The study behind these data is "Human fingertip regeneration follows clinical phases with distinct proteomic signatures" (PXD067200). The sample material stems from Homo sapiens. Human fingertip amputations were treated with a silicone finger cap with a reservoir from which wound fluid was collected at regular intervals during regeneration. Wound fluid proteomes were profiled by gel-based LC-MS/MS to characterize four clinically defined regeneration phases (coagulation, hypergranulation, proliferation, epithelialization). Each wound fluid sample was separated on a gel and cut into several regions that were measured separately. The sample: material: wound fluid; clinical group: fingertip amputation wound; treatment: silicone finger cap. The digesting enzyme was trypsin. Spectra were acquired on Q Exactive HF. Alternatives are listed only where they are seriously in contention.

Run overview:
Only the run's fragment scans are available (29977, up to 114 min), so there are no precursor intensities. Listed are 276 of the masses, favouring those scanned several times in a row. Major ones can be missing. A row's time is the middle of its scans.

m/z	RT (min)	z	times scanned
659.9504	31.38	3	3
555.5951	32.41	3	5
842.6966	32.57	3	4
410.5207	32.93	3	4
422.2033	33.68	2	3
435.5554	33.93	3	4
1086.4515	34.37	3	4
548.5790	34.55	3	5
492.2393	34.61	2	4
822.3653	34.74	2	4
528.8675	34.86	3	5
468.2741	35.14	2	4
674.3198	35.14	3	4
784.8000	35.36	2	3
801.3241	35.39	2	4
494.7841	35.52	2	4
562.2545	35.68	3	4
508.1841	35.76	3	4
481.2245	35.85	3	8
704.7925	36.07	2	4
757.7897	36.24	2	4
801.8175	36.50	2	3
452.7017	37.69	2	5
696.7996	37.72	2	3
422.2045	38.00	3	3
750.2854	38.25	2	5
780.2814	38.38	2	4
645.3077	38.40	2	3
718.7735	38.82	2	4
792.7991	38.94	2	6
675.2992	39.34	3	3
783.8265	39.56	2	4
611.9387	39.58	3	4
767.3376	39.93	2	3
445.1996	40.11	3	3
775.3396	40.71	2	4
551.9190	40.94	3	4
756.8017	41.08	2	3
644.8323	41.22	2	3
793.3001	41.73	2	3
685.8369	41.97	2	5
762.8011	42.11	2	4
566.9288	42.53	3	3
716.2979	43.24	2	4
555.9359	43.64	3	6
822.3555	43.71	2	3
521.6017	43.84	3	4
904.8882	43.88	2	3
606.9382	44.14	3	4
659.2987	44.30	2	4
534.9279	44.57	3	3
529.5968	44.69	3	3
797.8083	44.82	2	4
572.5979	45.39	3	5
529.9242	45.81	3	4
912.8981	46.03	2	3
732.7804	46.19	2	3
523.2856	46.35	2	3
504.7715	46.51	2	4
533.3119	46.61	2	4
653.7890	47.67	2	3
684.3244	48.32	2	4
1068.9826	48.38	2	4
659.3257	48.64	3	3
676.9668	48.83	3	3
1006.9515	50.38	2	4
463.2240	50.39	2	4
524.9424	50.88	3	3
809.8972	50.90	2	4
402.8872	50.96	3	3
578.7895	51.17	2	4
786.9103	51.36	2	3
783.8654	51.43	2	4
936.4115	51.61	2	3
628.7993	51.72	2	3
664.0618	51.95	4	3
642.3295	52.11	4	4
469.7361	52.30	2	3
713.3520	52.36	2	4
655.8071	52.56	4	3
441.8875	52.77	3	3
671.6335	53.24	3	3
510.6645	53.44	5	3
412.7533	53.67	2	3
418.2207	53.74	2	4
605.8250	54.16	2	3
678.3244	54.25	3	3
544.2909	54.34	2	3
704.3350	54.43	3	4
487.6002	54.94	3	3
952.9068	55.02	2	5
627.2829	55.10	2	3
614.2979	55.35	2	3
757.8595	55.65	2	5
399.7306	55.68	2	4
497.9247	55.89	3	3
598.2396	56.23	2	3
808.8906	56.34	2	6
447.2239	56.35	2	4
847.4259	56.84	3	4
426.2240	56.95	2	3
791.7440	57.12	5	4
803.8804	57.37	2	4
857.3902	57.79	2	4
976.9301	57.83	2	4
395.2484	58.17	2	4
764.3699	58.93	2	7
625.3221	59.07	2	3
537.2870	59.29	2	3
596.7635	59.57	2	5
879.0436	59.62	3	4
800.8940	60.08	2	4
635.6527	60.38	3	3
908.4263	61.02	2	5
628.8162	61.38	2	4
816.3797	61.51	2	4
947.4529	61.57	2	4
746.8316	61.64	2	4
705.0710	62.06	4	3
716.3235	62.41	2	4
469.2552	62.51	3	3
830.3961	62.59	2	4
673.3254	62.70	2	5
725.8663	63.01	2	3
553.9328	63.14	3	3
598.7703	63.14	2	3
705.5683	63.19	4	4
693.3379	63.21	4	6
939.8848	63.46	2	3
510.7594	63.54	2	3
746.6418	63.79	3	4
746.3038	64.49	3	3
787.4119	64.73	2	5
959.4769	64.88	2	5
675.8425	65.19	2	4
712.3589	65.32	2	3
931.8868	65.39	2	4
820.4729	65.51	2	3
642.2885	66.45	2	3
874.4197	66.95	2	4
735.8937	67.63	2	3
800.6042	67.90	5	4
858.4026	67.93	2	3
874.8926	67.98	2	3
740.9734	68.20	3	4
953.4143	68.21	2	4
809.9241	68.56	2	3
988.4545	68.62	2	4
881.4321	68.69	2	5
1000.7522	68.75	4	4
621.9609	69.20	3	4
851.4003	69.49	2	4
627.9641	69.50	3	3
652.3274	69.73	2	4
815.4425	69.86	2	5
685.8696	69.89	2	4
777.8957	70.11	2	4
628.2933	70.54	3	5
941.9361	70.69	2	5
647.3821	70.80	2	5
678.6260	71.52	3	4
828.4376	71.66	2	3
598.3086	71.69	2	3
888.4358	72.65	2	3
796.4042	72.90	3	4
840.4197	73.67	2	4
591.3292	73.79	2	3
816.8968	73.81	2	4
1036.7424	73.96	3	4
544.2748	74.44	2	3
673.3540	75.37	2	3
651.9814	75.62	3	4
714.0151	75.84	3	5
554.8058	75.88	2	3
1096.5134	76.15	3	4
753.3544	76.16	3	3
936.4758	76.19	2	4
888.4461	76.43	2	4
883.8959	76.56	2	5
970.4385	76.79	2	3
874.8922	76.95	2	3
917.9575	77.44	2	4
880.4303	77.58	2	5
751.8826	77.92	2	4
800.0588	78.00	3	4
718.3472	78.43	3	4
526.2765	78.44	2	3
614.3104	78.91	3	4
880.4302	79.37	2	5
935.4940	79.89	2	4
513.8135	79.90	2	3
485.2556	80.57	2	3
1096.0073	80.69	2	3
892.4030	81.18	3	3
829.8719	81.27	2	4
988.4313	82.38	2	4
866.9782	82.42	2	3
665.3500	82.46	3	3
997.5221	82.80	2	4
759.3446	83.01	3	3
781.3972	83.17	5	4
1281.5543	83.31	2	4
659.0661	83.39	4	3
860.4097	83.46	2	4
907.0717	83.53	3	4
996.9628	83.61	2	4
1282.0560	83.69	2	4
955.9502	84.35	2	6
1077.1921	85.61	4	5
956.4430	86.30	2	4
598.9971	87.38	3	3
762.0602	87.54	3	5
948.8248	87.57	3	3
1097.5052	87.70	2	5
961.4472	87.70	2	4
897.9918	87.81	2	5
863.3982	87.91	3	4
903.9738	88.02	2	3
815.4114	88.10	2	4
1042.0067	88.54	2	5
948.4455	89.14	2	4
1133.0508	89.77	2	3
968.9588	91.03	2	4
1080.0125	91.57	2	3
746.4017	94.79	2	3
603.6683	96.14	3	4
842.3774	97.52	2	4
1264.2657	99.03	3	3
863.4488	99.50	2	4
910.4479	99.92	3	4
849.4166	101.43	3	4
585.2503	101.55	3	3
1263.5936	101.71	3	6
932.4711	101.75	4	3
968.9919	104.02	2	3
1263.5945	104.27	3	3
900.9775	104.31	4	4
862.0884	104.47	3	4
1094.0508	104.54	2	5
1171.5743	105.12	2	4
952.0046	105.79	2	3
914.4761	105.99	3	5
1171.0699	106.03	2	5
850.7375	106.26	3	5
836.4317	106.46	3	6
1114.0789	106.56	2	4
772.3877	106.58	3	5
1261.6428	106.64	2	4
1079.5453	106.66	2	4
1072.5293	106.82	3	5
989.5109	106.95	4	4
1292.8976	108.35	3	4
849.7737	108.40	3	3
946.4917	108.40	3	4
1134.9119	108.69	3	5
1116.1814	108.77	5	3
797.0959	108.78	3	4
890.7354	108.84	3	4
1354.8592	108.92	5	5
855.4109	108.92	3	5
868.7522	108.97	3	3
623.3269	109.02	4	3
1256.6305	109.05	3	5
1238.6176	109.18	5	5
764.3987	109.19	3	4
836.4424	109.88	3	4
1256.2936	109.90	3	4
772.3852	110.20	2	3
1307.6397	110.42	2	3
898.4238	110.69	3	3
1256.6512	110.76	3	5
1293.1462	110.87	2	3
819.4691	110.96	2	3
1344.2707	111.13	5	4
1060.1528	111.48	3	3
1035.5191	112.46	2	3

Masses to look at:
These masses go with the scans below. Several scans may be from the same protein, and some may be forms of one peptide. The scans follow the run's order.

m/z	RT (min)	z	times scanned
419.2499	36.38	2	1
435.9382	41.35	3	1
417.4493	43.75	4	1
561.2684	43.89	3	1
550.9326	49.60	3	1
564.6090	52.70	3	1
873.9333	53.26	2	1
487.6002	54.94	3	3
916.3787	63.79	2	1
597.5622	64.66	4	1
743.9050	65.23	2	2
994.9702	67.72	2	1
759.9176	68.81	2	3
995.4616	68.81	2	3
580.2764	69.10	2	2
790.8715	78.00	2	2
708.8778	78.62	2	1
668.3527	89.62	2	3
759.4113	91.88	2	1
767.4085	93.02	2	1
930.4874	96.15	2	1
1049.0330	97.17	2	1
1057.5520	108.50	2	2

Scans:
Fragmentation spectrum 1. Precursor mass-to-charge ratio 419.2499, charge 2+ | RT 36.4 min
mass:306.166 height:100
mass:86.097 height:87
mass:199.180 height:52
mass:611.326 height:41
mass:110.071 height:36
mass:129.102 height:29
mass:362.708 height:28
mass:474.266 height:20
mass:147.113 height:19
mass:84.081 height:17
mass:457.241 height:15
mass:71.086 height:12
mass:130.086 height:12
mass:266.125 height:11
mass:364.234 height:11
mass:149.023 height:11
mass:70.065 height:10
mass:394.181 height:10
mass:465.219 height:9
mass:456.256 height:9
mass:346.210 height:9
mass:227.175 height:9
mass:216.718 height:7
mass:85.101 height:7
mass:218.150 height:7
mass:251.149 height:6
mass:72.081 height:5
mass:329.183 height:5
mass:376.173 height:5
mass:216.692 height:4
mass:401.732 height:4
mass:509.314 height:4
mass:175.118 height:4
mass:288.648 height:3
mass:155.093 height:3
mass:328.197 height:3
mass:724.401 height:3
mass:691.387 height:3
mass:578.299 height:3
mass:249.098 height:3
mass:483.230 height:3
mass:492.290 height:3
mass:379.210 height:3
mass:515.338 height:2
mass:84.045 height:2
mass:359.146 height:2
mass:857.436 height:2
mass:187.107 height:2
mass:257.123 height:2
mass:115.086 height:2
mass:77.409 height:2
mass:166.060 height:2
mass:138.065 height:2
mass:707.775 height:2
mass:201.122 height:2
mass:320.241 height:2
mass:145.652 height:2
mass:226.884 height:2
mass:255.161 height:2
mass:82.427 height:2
Fragment annotation: Q-NH3 immonium at 84.05, K-NH3 immonium at 84.08, L/I immonium at 86.10, H immonium at 110.07, y1-H2O at 129.10, y1-NH3 at 130.09, y1 at 147.11, a2 at 199.18, y2-NH3 at 201.12, y2 at 218.15, b2 at 227.18, internal LH at 251.15, internal QQ at 257.12, internal HQ at 266.13, y5++ at 306.17, y3-H2O at 328.20, y3-NH3 at 329.18, y3 at 346.21, y6++ at 362.71, b3 at 364.23, internal LHQ at 379.21, internal HQQ at 394.18, y4-H2O at 456.26, y4-NH3 at 457.24, internal HQQA at 465.22, y4 at 474.27, b4 at 492.29, y5 at 611.33, b6 at 691.39
Best candidate: LLHQQAK
Conf.: secure, 99%
Alternatives: nothing close
From: Lactotransferrin (LTF, P02788)

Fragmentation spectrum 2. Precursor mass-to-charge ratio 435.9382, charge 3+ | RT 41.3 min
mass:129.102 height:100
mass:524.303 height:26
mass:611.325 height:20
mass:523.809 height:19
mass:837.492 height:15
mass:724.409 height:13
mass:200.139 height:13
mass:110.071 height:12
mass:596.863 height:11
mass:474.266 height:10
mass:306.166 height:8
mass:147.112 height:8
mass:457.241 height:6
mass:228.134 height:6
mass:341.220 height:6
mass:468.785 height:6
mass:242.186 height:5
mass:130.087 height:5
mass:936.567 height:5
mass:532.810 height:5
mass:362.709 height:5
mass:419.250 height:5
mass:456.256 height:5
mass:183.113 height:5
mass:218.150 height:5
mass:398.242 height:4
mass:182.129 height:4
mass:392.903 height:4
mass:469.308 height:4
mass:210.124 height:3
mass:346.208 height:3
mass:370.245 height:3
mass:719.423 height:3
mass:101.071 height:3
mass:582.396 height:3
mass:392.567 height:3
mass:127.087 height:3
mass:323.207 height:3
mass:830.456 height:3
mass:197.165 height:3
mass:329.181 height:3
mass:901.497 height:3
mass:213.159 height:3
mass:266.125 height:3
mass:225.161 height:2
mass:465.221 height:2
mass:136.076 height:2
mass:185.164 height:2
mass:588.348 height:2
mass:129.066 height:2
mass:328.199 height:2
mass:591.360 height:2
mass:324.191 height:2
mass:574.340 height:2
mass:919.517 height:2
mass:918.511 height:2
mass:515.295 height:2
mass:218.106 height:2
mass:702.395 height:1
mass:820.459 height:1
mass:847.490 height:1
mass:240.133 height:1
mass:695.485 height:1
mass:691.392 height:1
Compared with scan 1, this peptide measures about 468.31 Da heavier. Recurring here: scan 1's y1, y2, y3, y4, y5, y5++ and y6++. Shifted by that mass: scan 1's b2 to 695.49 (b6 here).
Fragment annotation: Q immonium at 101.07, H immonium at 110.07, y1-H2O at 129.10, y1-NH3 at 130.09, y1 at 147.11, internal VL-CO at 185.16, y2-H2O at 200.14, internal VL at 213.16, y2 at 218.15, b2-NH3 at 225.16, internal QV at 228.13, b2 at 242.19, internal HQ at 266.13, y5++ at 306.17, y3-H2O at 328.20, y3-NH3 at 329.18, internal QVL at 341.22, y3 at 346.21, y6++ at 362.71, b3 at 370.25, y10+++ at 398.24, y7++ at 419.25, y4-H2O at 456.26, y4-NH3 at 457.24, internal HQQA at 465.22, y8++ at 468.79, b4 at 469.31, y4 at 474.27, y9-NH3++ at 524.30, y9++ at 532.81, b5 at 582.40, y10-NH3++ at 588.35, y10++ at 596.86, y5 at 611.33, b6 at 695.49, y6 at 724.41, y7-NH3 at 820.46, y7 at 837.49, y8 at 936.57
Best candidate: LKQVLLHQQAK
Conf.: secure, 99%
Alternatives: nothing close
From: Lactotransferrin (LTF, P02788)

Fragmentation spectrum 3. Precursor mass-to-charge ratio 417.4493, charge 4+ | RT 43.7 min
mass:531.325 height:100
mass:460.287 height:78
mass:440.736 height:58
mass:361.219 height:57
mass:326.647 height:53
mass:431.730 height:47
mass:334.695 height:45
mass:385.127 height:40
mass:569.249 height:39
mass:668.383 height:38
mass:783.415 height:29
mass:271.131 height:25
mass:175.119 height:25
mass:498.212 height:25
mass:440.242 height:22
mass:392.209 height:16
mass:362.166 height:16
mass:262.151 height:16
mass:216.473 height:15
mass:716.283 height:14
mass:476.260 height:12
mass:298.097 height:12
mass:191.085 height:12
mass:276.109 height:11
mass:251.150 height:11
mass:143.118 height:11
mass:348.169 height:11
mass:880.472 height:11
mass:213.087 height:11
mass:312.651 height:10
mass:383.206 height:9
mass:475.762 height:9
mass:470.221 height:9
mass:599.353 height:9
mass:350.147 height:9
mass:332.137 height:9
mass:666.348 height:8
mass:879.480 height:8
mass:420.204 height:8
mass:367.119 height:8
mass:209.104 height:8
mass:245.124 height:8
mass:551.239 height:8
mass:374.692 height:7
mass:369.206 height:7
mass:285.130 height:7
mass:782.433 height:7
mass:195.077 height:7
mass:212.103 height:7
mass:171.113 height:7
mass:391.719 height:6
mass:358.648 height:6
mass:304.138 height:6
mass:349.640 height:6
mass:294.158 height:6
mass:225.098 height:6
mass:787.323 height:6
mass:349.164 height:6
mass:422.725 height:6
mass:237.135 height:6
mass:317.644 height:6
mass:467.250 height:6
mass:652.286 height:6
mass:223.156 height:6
Fragment annotation: internal AV-CO at 143.12, internal AV at 171.11, y1 at 175.12, internal HA at 209.10, internal PN[+0.9840] at 213.09, internal HL-CO at 223.16, y2-NH3 at 245.12, internal HL at 251.15, y2 at 262.15, b5++ at 285.13, y8+++ at 294.16, internal C[+57.0215]H at 298.10, y6++ at 334.70, b6-H2O++ at 349.64, internal PN[+0.9840]H at 350.15, b6++ at 358.65, y3 at 361.22, b3-H2O at 367.12, y7-H2O++ at 383.21, b3 at 385.13, y7++ at 392.21, y8-H2O++ at 431.73, y8++ at 440.74, y4 at 460.29, y9-H2O++ at 467.25, a4 at 470.22, b4 at 498.21, y5 at 531.33, b5-H2O at 551.24, b5 at 569.25, b6-CH4SO at 652.29, y6 at 668.38, b6 at 716.28, y7 at 783.42, b7 at 787.32, y8 at 880.47
Best candidate: SC[+57.0215]HLAM[+15.9949]APN[+0.9840]HAVVSR
Conf.: secure, 99%
Alternatives: nothing close
From: Lactotransferrin (LTF, P02788)

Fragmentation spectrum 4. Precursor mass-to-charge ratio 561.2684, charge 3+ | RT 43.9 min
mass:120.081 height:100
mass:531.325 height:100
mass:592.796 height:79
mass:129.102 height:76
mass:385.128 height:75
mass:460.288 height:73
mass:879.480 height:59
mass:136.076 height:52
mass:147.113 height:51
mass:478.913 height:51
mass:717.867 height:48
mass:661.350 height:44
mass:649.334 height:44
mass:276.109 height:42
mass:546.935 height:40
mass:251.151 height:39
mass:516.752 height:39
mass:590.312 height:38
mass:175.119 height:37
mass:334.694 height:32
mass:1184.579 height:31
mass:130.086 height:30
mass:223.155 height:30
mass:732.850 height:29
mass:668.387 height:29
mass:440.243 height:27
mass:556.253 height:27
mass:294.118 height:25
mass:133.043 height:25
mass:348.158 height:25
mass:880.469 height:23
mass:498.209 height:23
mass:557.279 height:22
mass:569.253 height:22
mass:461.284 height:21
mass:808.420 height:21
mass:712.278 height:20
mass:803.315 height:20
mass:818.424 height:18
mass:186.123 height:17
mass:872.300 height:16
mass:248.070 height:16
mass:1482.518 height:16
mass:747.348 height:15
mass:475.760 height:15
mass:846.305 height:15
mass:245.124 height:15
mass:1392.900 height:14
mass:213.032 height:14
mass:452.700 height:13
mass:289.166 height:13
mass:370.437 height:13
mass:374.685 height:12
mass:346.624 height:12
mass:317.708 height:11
Against scan 3, the neutral mass is about 15.02 Da heavier. Shared peaks include scan 3's b3, b4, b5, y1, y4, y5, y6 and y6++.
Fragment annotation: C(cam) immonium at 133.04, y1 at 175.12, internal HL-CO at 223.16, y2-NH3 at 245.12, b2 at 248.07, internal HL at 251.15, y6++ at 334.69, internal LAM[+31.9898] at 348.16, b3 at 385.13, y8++ at 440.24, y4 at 460.29, y9++ at 475.76, y13+++ at 478.91, b4 at 498.21, y5 at 531.33, y10++ at 557.28, b5 at 569.25, y11++ at 592.80, y12++ at 649.33, y6 at 668.39, y13++ at 717.87, b7 at 803.32, y8 at 879.48, y11 at 1184.58
Best candidate: SC[+57.0215]HLAM[+31.9898]APNHAVVSR
Conf.: probable, 90%
Alternatives: nothing close
From: Lactotransferrin (LTF, P02788)

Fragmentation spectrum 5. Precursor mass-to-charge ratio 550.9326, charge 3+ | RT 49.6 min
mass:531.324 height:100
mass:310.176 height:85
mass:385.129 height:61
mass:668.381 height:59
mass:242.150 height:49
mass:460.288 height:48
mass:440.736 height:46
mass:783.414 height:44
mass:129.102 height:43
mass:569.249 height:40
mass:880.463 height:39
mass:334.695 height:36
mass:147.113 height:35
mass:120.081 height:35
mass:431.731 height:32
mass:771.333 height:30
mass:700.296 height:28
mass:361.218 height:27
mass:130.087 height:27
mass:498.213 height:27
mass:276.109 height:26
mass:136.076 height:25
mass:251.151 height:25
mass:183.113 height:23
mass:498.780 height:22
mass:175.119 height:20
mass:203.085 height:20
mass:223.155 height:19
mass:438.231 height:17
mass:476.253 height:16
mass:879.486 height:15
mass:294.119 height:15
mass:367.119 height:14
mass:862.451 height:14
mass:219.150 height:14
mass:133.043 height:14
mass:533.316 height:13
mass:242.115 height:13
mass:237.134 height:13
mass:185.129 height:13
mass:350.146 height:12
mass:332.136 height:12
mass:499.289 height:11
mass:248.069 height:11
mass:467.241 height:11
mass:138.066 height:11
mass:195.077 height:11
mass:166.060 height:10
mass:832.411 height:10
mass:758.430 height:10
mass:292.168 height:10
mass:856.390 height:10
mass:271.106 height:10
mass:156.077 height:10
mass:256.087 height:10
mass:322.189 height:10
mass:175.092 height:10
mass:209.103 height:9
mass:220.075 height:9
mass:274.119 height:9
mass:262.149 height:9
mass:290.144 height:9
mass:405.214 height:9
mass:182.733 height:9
Relative to scan 3, the neutral mass is about 15.99 Da lighter. Shared peaks include scan 3's y3, y4, y5, y6, y6++, y7, y8 and y8++. Shifted by that mass: that scan's b6 to 700.30, b7 to 771.33.
Fragment annotation: C(cam) immonium at 133.04, internal AM-CO at 175.09, y1 at 175.12, internal LA at 185.13, internal AM at 203.09, internal HA at 209.10, a2 at 220.08, internal HL-CO at 223.16, b2 at 248.07, internal HL at 251.15, y2 at 262.15, internal HLA at 322.19, y6++ at 334.70, internal PN[+0.9840]H at 350.15, y3 at 361.22, b3-H2O at 367.12, b3 at 385.13, y8-H2O++ at 431.73, y8++ at 440.74, y4 at 460.29, y9-H2O++ at 467.24, y9++ at 476.25, b4 at 498.21, y5 at 531.32, b5 at 569.25, y6 at 668.38, b6 at 700.30, b7 at 771.33, y7 at 783.41, y8-H2O at 862.45, y8 at 880.46
Best candidate: SC[+57.0215]HLAMAPN[+0.9840]HAVVSR
Conf.: secure, 99%
Alternatives: nothing close
From: Lactotransferrin (LTF, P02788)

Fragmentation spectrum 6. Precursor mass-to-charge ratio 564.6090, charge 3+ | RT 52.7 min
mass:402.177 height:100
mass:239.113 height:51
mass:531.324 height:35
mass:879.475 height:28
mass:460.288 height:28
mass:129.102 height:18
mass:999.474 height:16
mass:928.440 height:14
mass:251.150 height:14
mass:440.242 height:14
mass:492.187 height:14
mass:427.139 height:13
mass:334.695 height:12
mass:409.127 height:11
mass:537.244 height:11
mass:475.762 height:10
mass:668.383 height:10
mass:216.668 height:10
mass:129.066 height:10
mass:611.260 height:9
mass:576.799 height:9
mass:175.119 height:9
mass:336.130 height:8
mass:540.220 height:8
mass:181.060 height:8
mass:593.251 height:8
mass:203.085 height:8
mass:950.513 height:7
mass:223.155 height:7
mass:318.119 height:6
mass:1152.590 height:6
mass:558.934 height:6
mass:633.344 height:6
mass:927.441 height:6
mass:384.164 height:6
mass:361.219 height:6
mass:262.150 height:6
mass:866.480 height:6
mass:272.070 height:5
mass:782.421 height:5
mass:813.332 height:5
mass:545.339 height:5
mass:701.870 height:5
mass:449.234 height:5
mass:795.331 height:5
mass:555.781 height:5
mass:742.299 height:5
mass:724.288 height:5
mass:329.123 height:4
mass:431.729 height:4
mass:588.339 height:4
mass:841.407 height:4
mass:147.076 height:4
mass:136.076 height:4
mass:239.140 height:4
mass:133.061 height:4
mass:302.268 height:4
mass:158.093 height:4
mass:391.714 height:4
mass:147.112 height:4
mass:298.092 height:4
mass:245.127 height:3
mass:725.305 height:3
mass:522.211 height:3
Relative to scan 4, the neutral mass is about 10.02 Da heavier. The peaks in common include scan 4's y1, y4, y5, y6, y6++, y8, y8++ and y9++. Moved by the same mass: that scan's b7 to 813.33.
Fragment annotation: y1-NH3 at 158.09, y1 at 175.12, internal AM at 203.09, internal HL-CO at 223.16, y2-NH3 at 245.13, internal HL at 251.15, y2 at 262.15, b2-H2O at 272.07, y6++ at 334.70, y3 at 361.22, y7++ at 391.71, b3-H2O at 409.13, b3 at 427.14, y8-NH3++ at 431.73, y8++ at 440.24, y4 at 460.29, y9++ at 475.76, b4-H2O at 522.21, y5 at 531.32, b4 at 540.22, precursor-NH3+++ at 558.93, y11++ at 576.80, b5-H2O at 593.25, b5 at 611.26, y12++ at 633.34, y6 at 668.38, y13++ at 701.87, b6-H2O at 724.29, b6 at 742.30, y7 at 782.42, b7-H2O at 795.33, b7 at 813.33, y8 at 879.48, y9 at 950.51, y11 at 1152.59
Best candidate: [+42.0106]-SC[+57.0215]HLAMAPNHAVVSR
Conf.: probable, 85%
Alternatives: nothing close
From: Lactotransferrin (LTF, P02788)

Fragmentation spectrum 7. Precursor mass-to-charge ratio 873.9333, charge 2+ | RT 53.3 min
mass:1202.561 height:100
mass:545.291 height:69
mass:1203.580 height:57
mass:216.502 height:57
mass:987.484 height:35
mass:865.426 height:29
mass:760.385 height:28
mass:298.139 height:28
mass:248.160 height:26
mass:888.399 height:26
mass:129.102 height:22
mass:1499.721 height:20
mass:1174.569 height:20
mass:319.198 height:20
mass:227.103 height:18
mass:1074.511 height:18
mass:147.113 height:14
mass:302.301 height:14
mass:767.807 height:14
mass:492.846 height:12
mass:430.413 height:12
Fragment annotation: y1-H2O at 129.10, y1 at 147.11, internal PE at 227.10, y2 at 248.16, internal PEA at 298.14, y3 at 319.20, y5 at 545.29, y7 at 760.39, precursor-NH3++ at 865.43, b7 at 888.40, b8 at 987.48, b9 at 1074.51, b10 at 1202.56, b13 at 1499.72
Best candidate: RSVQWC[+57.0215]AVSQPEATK
Conf.: secure, 99%
Alternatives: nothing close
From: Lactotransferrin (LTF, P02788)

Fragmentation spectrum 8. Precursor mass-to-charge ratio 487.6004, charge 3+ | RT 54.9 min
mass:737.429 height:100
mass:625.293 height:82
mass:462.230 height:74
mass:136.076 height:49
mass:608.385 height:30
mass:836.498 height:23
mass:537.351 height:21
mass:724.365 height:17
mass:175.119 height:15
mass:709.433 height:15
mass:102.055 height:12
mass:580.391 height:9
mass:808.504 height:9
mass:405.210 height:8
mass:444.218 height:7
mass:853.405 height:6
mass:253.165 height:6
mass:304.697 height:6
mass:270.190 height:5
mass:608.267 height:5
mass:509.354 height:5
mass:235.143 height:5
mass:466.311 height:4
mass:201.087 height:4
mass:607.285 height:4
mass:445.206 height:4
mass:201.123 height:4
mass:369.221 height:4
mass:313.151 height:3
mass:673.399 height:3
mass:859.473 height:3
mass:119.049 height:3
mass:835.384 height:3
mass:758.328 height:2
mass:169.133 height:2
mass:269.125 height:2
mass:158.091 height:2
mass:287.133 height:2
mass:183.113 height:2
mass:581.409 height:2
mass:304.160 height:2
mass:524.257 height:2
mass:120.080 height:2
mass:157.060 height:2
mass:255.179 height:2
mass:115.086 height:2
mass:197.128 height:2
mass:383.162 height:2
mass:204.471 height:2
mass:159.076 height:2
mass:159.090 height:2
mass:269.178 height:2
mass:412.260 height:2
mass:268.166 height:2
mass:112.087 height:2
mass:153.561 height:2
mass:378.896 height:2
Fragment annotation: E immonium at 102.06, R-NH3 immonium at 112.09, Y immonium at 136.08, y1-NH3 at 158.09, internal GT at 159.08, internal PV-CO at 169.13, y1 at 175.12, internal PV at 197.13, internal AE at 201.09, b2-NH3 at 253.17, internal PVA at 268.17, b5++ at 269.18, b2 at 270.19, y2-NH3 at 287.13, y2 at 304.16, b6++ at 304.70, y5++ at 313.15, b7++ at 369.22, y3 at 405.21, y4-H2O at 444.22, y4-NH3 at 445.21, y4 at 462.23, b4 at 466.31, a5 at 509.35, b5 at 537.35, a6 at 580.39, y5-H2O at 607.29, y5-NH3 at 608.27, b6 at 608.39, y5 at 625.29, a7 at 709.43, y6 at 724.37, b7 at 737.43, a8 at 808.50, b8 at 836.50, y7 at 853.41
Best candidate: LRPVAAEVYGTER
Conf.: secure, 99%
Alternatives: nothing close
From: Lactotransferrin (LTF, P02788)

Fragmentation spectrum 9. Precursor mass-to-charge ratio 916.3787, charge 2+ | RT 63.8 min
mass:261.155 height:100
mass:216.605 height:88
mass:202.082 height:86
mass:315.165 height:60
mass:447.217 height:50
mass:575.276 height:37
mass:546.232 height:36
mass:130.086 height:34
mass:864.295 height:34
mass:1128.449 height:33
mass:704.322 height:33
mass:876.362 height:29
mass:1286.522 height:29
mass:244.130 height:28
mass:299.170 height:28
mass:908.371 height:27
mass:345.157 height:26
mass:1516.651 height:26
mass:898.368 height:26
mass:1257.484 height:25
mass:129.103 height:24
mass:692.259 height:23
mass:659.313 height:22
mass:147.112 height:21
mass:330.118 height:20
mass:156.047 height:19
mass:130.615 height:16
Fragment annotation: y1-H2O at 129.10, y1-NH3 at 130.09, y1 at 147.11, b2 at 202.08, y2-NH3 at 244.13, y2 at 261.16, b3 at 315.17, internal LC[+57.0215]A at 345.16, y4 at 447.22, b5 at 546.23, y5 at 575.28, b6 at 659.31, y6 at 704.32, b10 at 1128.45, b11 at 1257.48, y11 at 1286.52
Best candidate: SNLC[+57.0215]ALC[+57.0215]IGDEQGENK + an aluminium ion in place of three protons (+23.958 Da) (site open)
Conf.: probable, 90%
Alternatives: nothing close
From: Lactotransferrin (LTF, P02788)

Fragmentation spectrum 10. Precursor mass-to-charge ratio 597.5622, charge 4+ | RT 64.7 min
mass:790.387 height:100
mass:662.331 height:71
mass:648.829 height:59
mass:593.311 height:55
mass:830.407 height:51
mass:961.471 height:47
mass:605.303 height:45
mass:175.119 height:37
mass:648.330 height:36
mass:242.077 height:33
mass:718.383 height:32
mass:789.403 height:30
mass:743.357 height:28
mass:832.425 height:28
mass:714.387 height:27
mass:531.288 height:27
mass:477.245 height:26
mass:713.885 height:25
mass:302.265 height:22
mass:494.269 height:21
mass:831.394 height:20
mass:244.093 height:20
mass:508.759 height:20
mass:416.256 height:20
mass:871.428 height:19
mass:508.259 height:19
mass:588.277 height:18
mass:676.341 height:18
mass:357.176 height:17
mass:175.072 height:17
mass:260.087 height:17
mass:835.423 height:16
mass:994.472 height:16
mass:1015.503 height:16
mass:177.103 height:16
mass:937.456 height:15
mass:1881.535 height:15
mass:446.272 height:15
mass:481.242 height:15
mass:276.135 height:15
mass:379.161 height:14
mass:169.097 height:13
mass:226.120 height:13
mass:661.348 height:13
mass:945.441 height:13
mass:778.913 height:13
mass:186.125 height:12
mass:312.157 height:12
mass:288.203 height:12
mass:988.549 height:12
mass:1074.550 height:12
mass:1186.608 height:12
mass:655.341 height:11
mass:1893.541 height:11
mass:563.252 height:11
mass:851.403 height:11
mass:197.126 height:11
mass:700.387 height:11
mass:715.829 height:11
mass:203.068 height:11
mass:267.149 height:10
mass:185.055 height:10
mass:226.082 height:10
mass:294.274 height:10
Fragment annotation: b2-NH3 at 169.10, y1 at 175.12, b2 at 186.13, internal NE-H2O at 226.08, b3-NH3 at 226.12, internal NE at 244.09, internal FQ at 276.14, y2 at 288.20, internal LNE at 357.18, y4 at 446.27, b5 at 477.25, b9++ at 481.24, y8++ at 508.26, y8++ isotope at 508.76, b6-NH3 at 588.28, y10++ at 593.31, b6 at 605.30, y11-H2O++ at 648.33, y11-NH3++ at 648.83, b7-H2O at 700.39, y12++ at 713.89, y12++ isotope at 714.39, b7 at 718.38, y6 at 743.36, y7 at 830.41, b8 at 832.43, y14++ at 835.42, b9 at 961.47, y8 at 1015.50, b10 at 1074.55
Best candidate: KGGSFQLNELQGLK[+57.0215]SC[+57.0215]HTGLR
Conf.: probable, 90%
Alternatives: nothing close
From: Lactotransferrin (LTF, P02788)

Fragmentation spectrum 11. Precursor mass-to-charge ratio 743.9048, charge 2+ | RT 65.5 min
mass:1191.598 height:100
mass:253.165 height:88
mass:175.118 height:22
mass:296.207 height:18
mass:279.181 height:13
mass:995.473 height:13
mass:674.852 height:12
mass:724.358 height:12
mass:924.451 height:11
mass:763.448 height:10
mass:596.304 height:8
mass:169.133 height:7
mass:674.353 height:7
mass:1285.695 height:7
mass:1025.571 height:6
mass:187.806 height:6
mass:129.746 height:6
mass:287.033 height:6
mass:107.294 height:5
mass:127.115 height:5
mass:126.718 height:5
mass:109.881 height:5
Compared with scan 8, the neutral mass is about 26.02 Da heavier. Recurring here: scan 8's y1 and y6. Moved by the same mass: that scan's b2 to 296.21, b7 to 763.45.
Fragment annotation: y1 at 175.12, b2-NH3 at 279.18, b2 at 296.21, y11++ at 596.30, y12++ at 674.35, y6 at 724.36, b7 at 763.45, y8 at 924.45, y9 at 995.47, b9 at 1025.57, y11 at 1191.60
Best candidate: [+26.0157]-LRPVAAEVYGTER
Conf.: probable, 90%
Alternatives: nothing close
From: Lactotransferrin (LTF, P02788)

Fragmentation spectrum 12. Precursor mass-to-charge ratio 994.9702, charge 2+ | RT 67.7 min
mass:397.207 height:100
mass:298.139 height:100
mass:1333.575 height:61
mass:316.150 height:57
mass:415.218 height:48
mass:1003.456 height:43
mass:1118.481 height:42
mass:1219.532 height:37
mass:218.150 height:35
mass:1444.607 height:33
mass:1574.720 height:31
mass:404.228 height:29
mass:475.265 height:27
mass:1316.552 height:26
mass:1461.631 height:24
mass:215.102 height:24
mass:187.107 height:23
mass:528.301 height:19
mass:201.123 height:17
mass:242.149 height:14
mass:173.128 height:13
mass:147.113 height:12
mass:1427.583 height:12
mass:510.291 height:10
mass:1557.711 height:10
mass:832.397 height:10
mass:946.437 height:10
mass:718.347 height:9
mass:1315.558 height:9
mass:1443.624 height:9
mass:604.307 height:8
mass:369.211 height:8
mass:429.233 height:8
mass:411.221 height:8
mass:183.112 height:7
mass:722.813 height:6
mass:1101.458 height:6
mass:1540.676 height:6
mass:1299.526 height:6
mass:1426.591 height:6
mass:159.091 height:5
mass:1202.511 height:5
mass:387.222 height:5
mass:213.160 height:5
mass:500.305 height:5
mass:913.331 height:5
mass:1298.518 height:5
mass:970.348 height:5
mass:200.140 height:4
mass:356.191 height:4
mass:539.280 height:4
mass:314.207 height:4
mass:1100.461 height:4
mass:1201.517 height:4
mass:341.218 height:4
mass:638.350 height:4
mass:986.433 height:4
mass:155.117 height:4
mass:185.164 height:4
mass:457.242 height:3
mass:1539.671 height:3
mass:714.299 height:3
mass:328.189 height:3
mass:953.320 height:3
Fragment annotation: y1 at 147.11, W immonium at 159.09, internal VL-CO at 185.16, a2 at 187.11, y2-H2O at 200.14, y2-NH3 at 201.12, internal VL at 213.16, b2 at 215.10, y2 at 218.15, internal LQ at 242.15, b3-H2O at 298.14, internal TVL at 314.21, b3 at 316.15, internal VLQ at 341.22, internal LQN at 356.19, a4 at 387.22, b4-H2O at 397.21, y3 at 404.23, b4 at 415.22, internal LQNT at 457.24, y4 at 475.27, a5 at 500.31, b5-H2O at 510.29, b5 at 528.30, y5 at 604.31, b6-H2O at 638.35, y6 at 718.35, y13-NH3++ at 722.81, y7 at 832.40, y8 at 946.44, y9-NH3 at 986.43, y9 at 1003.46, y10-NH3 at 1101.46, y10 at 1118.48, y11-H2O at 1201.52, y11-NH3 at 1202.51, y11 at 1219.53, y12-H2O at 1315.56, y12-NH3 at 1316.55, y12 at 1333.58, y13-H2O at 1443.62, y13-NH3 at 1444.61, y13 at 1461.63, y14 at 1574.72
Best candidate: DVTVLQNTDGNNNEAWAK
Conf.: secure, 99%
Alternatives: nothing close
From: Lactotransferrin (LTF, P02788)

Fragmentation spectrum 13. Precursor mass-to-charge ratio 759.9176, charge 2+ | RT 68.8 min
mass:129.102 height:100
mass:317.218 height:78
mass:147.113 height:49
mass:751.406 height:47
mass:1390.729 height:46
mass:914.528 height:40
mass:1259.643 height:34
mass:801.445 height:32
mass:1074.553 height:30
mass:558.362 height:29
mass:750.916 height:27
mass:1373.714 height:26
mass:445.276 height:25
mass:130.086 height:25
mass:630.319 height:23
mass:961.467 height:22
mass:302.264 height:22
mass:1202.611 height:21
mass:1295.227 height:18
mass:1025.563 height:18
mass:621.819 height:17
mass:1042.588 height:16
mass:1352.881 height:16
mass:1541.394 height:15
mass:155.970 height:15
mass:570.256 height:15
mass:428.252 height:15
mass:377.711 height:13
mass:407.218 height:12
Fragment annotation: y1-H2O at 129.10, y1-NH3 at 130.09, y1 at 147.11, y3 at 317.22, y4-NH3 at 428.25, y4 at 445.28, y5 at 558.36, b12++ at 630.32, precursor-H2O++ at 750.92, precursor-NH3++ at 751.41, y7 at 801.45, y8 at 914.53, b9 at 961.47, y9-NH3 at 1025.56, y9 at 1042.59, b10 at 1074.55, b11 at 1202.61, b12 at 1259.64, y13-NH3 at 1373.71, y13 at 1390.73
Best candidate: KGGSFQLNELQGLK
Conf.: secure, 99%
Alternatives: nothing close
From: Lactotransferrin (LTF, P02788)

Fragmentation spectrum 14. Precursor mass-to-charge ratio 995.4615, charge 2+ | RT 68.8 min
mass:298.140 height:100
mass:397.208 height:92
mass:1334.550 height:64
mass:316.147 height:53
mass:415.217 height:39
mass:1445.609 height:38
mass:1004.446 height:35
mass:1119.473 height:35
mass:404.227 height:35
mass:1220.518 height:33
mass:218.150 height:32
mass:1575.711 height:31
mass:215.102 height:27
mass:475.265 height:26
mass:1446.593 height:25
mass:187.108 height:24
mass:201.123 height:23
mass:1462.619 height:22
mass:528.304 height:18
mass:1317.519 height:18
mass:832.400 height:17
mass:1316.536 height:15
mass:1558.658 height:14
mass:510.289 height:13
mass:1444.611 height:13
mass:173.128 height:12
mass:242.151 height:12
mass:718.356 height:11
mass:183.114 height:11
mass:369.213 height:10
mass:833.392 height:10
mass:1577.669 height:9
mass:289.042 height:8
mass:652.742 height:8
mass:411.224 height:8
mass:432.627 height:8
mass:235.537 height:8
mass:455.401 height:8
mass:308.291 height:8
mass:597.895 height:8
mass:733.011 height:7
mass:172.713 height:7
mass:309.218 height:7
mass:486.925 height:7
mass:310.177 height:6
Against scan 12, this peptide measures about 0.98 Da heavier. Recurring here: scan 12's b3, b4, b5, y2, y3, y4, y6 and y7. Moved by the same mass: that scan's y9 to 1004.45, y10 to 1119.47, y11 to 1220.52, y12 to 1334.55, y13 to 1462.62.
Fragment annotation: a2 at 187.11, y2-NH3 at 201.12, b2 at 215.10, y2 at 218.15, internal LQ at 242.15, b3-H2O at 298.14, b3 at 316.15, b4-H2O at 397.21, y3 at 404.23, b4 at 415.22, y4 at 475.27, b5-H2O at 510.29, b5 at 528.30, y6 at 718.36, y7 at 832.40, y9 at 1004.45, y10 at 1119.47, y11 at 1220.52, y12-H2O at 1316.54, y12-NH3 at 1317.52, y12 at 1334.55, y13-H2O at 1444.61, y13-NH3 at 1445.61, y13 at 1462.62, y14-NH3 at 1558.66, y14 at 1575.71
Best candidate: DVTVLQNTDGN[+0.9840]NNEAWAK
Conf.: favoured, 70%
Alternatives: DVTVLQNTDGNN[+0.9840]NEAWAK - outside chance, 25%
The site of the modification is ambiguous.
From: Lactotransferrin (LTF, P02788)

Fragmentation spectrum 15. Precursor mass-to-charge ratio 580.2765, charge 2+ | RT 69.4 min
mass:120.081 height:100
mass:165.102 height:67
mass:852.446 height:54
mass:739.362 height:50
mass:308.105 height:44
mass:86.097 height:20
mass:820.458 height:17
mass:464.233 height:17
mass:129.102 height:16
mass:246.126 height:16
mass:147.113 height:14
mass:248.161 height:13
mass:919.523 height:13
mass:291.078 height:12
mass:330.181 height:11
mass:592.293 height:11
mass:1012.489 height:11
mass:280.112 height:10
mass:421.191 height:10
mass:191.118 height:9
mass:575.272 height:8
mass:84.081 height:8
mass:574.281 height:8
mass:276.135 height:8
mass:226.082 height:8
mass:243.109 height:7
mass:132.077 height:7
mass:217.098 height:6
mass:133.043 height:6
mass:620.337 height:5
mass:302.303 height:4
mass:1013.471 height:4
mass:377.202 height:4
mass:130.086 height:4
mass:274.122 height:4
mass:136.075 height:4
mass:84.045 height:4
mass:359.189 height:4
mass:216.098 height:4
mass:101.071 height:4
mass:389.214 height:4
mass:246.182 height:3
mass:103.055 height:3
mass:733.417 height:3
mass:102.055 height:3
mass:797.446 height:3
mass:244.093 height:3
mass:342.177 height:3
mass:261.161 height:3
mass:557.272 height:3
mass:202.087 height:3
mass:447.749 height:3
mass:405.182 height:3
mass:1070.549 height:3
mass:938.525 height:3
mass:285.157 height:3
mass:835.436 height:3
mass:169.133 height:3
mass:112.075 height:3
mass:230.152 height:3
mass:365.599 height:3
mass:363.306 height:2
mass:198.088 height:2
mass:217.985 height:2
Fragment annotation: E-H2O immonium at 84.05, K-NH3 immonium at 84.08, L/I immonium at 86.10, Q immonium at 101.07, E immonium at 102.06, F immonium at 120.08, y1-H2O at 129.10, y1-NH3 at 130.09, C(cam) immonium at 133.04, y1 at 147.11, internal QS-H2O at 198.09, internal QS at 216.10, y2-H2O at 230.15, internal C[+57.0215]L-CO at 246.13, y2 at 248.16, internal LF at 261.16, internal C[+57.0215]L at 274.12, internal FQ at 276.14, a2 at 280.11, b2 at 308.11, y3-H2O at 359.19, y3 at 377.20, b3 at 421.19, y4 at 464.23, y5-H2O at 574.28, y5-NH3 at 575.27, y5 at 592.29, y6 at 739.36, y7 at 852.45
Best candidate: FC[+57.0215]LFQSETK
Conf.: secure, 99%
Alternatives: nothing close
From: Lactotransferrin (LTF, P02788)

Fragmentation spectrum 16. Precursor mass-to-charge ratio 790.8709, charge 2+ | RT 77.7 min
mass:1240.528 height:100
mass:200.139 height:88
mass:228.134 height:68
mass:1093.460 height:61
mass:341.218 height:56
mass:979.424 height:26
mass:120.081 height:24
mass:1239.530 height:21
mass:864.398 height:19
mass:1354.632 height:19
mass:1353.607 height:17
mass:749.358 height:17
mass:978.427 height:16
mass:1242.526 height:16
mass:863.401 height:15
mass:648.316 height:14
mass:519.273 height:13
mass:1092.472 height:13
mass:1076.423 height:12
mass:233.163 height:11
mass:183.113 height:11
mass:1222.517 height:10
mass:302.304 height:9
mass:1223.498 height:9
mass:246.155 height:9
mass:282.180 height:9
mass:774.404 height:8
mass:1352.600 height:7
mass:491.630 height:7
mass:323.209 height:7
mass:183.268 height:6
Fragment annotation: F immonium at 120.08, a2 at 200.14, b2 at 228.13, y2 at 246.16, b3-H2O at 323.21, b3 at 341.22, y4 at 519.27, y5 at 648.32, y6 at 749.36, y7 at 864.40, y8 at 979.42, y9-NH3 at 1076.42, y9 at 1093.46, b10 at 1222.52, y10-NH3 at 1223.50, y10 at 1240.53, y11 at 1353.61
Best candidate: NLLFNDN[+0.9840]TEC[+57.0215]LAR
Conf.: favoured, 65%
Alternatives: NLLFN[+0.9840]DNTEC[+57.0215]LAR - outside chance, 30%
The site of the modification is ambiguous.
From: Lactotransferrin (LTF, P02788)

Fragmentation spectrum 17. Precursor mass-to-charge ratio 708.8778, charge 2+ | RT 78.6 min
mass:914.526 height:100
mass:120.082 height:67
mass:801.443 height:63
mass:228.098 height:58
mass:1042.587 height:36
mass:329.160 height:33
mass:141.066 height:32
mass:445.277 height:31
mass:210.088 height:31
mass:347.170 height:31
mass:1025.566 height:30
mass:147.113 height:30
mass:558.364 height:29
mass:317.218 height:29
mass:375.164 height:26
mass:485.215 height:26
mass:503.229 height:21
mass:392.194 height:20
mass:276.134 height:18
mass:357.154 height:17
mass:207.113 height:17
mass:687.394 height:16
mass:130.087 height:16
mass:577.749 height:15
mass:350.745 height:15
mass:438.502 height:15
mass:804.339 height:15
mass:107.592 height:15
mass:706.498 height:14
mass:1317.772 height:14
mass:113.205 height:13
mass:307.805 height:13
Compared with scan 13, the neutral mass is about 102.08 Da lighter. Recurring here: that scan's y1, y3, y4, y5, y7, y8 and y9.
Fragment annotation: F immonium at 120.08, y1-NH3 at 130.09, b2 at 141.07, y1 at 147.11, b3-H2O at 210.09, b3 at 228.10, internal FQ at 276.13, y3 at 317.22, a4 at 347.17, b4-H2O at 357.15, b4 at 375.16, y4 at 445.28, b5-H2O at 485.22, b5 at 503.23, y5 at 558.36, y6 at 687.39, y7 at 801.44, y8 at 914.53, y9-NH3 at 1025.57, y9 at 1042.59
Best candidate: [+26.0157]-GGSFQLNELQGLK
Conf.: probable, 90%
Alternatives: nothing close
From: Lactotransferrin (LTF, P02788)

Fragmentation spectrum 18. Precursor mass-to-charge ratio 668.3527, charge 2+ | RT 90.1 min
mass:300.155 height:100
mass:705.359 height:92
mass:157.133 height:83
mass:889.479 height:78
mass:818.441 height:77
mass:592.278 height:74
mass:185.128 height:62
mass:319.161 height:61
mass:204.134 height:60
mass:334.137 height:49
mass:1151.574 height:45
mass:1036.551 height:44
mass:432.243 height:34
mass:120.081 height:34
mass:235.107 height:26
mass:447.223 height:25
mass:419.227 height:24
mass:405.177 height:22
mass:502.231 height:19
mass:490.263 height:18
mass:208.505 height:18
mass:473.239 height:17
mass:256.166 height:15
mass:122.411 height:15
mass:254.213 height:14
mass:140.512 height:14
Fragment annotation: F immonium at 120.08, a2 at 157.13, b2 at 185.13, y2 at 204.13, b3 at 300.16, y3 at 319.16, internal ADF at 334.14, internal ADFA at 405.18, a4 at 419.23, y4 at 432.24, b4 at 447.22, internal LC[+57.0215]LD at 502.23, y5 at 592.28, y6 at 705.36, y7 at 818.44, y8 at 889.48, y9 at 1036.55, y10 at 1151.57
Best candidate: LADFALLC[+57.0215]LDGK
Conf.: secure, 99%
Alternatives: nothing close
From: Lactotransferrin (LTF, P02788)

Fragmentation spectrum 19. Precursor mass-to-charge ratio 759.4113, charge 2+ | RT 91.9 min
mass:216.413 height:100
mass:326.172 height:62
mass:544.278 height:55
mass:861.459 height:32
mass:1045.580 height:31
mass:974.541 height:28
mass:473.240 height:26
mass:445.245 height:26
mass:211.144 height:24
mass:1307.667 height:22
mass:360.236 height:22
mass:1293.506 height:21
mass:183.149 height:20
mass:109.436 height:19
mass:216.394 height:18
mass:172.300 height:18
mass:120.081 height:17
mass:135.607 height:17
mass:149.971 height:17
Fragment annotation: F immonium at 120.08, a2 at 183.15, b2 at 211.14, b3 at 326.17, y3 at 360.24, a4 at 445.25, b4 at 473.24, b5 at 544.28, y7 at 861.46, y8 at 974.54, y9 at 1045.58, y11 at 1307.67
Best candidate: [+26.0157]-LADFALLC[+57.0215]LDGKR
Conf.: probable, 90%
Alternatives: nothing close
From: Lactotransferrin (LTF, P02788)

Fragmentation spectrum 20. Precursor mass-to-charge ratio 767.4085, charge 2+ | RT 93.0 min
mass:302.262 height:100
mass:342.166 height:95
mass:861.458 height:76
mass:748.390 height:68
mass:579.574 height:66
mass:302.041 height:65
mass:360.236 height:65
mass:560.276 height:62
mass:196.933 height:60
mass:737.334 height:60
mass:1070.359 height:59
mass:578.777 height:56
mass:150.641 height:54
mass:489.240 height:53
Relative to scan 19, this peptide measures about 15.99 Da heavier. Shared peaks include scan 19's y3 and y7. Moved by the same mass: scan 19's b3 to 342.17, b4 to 489.24, b5 to 560.28.
Fragment annotation: b3 at 342.17, y3 at 360.24, b4 at 489.24, b5 at 560.28, y6 at 748.39, y7 at 861.46
Best candidate: [+42.0106]-LADFALLC[+57.0215]LDGKR
Conf.: probable, 90%
Alternatives: nothing close
From: Lactotransferrin (LTF, P02788)

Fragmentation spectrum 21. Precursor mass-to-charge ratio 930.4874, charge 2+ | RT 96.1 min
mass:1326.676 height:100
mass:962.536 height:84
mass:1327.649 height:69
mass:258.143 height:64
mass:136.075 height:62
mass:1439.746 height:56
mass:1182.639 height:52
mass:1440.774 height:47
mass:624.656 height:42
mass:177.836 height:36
Fragment annotation: Y immonium at 136.08, b3 at 258.14, y8 at 962.54, y10 at 1182.64, y12 at 1326.68, y13 at 1439.75
Best candidate: SGLYLGSGYFTAIQNLR
Conf.: probable, 90%
Alternatives: nothing close
From: Lactotransferrin (LTF, P02788)

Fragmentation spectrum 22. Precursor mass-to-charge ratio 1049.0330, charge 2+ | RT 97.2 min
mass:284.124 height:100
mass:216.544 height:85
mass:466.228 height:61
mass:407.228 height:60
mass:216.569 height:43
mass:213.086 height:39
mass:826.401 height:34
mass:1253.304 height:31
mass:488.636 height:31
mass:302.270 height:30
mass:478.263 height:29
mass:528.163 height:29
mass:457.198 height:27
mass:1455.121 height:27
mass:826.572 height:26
Fragment annotation: b2 at 213.09, b3 at 284.12, y3 at 407.23, b5-H2O at 466.23, y4 at 478.26, b9 at 826.40
Best candidate: [+26.0157]-ADAVTLDGGFIYEAGLAPYK
Conf.: uncertain, 40%
Alternatives: nothing close
From: Lactotransferrin (LTF, P02788), if the peptide is right

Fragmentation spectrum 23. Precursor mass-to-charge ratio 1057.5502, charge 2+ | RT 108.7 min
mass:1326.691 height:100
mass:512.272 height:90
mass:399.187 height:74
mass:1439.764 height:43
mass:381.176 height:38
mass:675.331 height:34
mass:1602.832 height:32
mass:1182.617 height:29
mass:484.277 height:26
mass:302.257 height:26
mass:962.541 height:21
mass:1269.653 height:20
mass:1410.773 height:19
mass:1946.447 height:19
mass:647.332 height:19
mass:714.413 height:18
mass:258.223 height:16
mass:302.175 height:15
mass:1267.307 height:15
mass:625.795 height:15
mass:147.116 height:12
Fragment annotation: b4-H2O at 381.18, b4 at 399.19, a5 at 484.28, b5 at 512.27, b6 at 675.33, y6 at 714.41, y8 at 962.54, y10 at 1182.62, y11 at 1269.65, y12 at 1326.69, y13 at 1439.76, y14 at 1602.83
Best candidate: [+26.0157]-IDSGLYLGSGYFTAIQNLR
Conf.: uncertain, 40%
Alternatives: nothing close
From: Lactotransferrin (LTF, P02788), if the peptide is right

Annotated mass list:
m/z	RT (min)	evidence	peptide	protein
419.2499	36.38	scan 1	LLHQQAK	LTF
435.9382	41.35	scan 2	LKQVLLHQQAK	LTF
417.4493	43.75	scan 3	SC[+57.0215]HLAM[+15.9949]APN[+0.9840]HAVVSR	LTF
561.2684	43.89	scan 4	SC[+57.0215]HLAM[+31.9898]APNHAVVSR	LTF
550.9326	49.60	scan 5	SC[+57.0215]HLAMAPN[+0.9840]HAVVSR	LTF
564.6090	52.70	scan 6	[+42.0106]-SC[+57.0215]HLAMAPNHAVVSR	LTF
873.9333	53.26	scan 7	RSVQWC[+57.0215]AVSQPEATK	LTF
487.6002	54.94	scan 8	LRPVAAEVYGTER	LTF
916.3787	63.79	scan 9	SNLC[+57.0215]ALC[+57.0215]IGDEQGENK, carrying an aluminium ion in place of three protons (+23.958 Da) at an undetermined site	LTF
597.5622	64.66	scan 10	KGGSFQLNELQGLK[+57.0215]SC[+57.0215]HTGLR	LTF
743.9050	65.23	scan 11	[+26.0157]-LRPVAAEVYGTER	LTF
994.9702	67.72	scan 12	DVTVLQNTDGNNNEAWAK	LTF
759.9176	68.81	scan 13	KGGSFQLNELQGLK	LTF
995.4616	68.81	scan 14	DVTVLQNTDGN[+0.9840]NNEAWAK (site uncertain)	LTF
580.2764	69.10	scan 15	FC[+57.0215]LFQSETK	LTF
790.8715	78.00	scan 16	NLLFNDN[+0.9840]TEC[+57.0215]LAR (site uncertain)	LTF
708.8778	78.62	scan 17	[+26.0157]-GGSFQLNELQGLK	LTF
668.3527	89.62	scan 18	LADFALLC[+57.0215]LDGK	LTF
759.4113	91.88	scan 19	[+26.0157]-LADFALLC[+57.0215]LDGKR	LTF
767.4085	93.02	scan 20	[+42.0106]-LADFALLC[+57.0215]LDGKR	LTF
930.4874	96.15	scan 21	SGLYLGSGYFTAIQNLR	LTF
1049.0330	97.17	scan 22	[+26.0157]-ADAVTLDGGFIYEAGLAPYK (only a guess)	LTF, if the peptide is right
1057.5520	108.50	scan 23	[+26.0157]-IDSGLYLGSGYFTAIQNLR (only a guess)	LTF, if the peptide is right

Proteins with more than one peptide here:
- Scans 1, 2, 3, 4, 5, 6, 7, 8, 9, 10, 11, 12, 13, 14, 15, 16, 17, 18, 19, 20 and 21: 15 peptides of Lactotransferrin (LTF, P02788). These scans cover residues 23-37, 93-105, 119-139, 335-351, 520-535, 566-583, 587-599, 607-621, 628-638 and 650-671 of its 710 residues. Scans 22 and 23 may belong here too.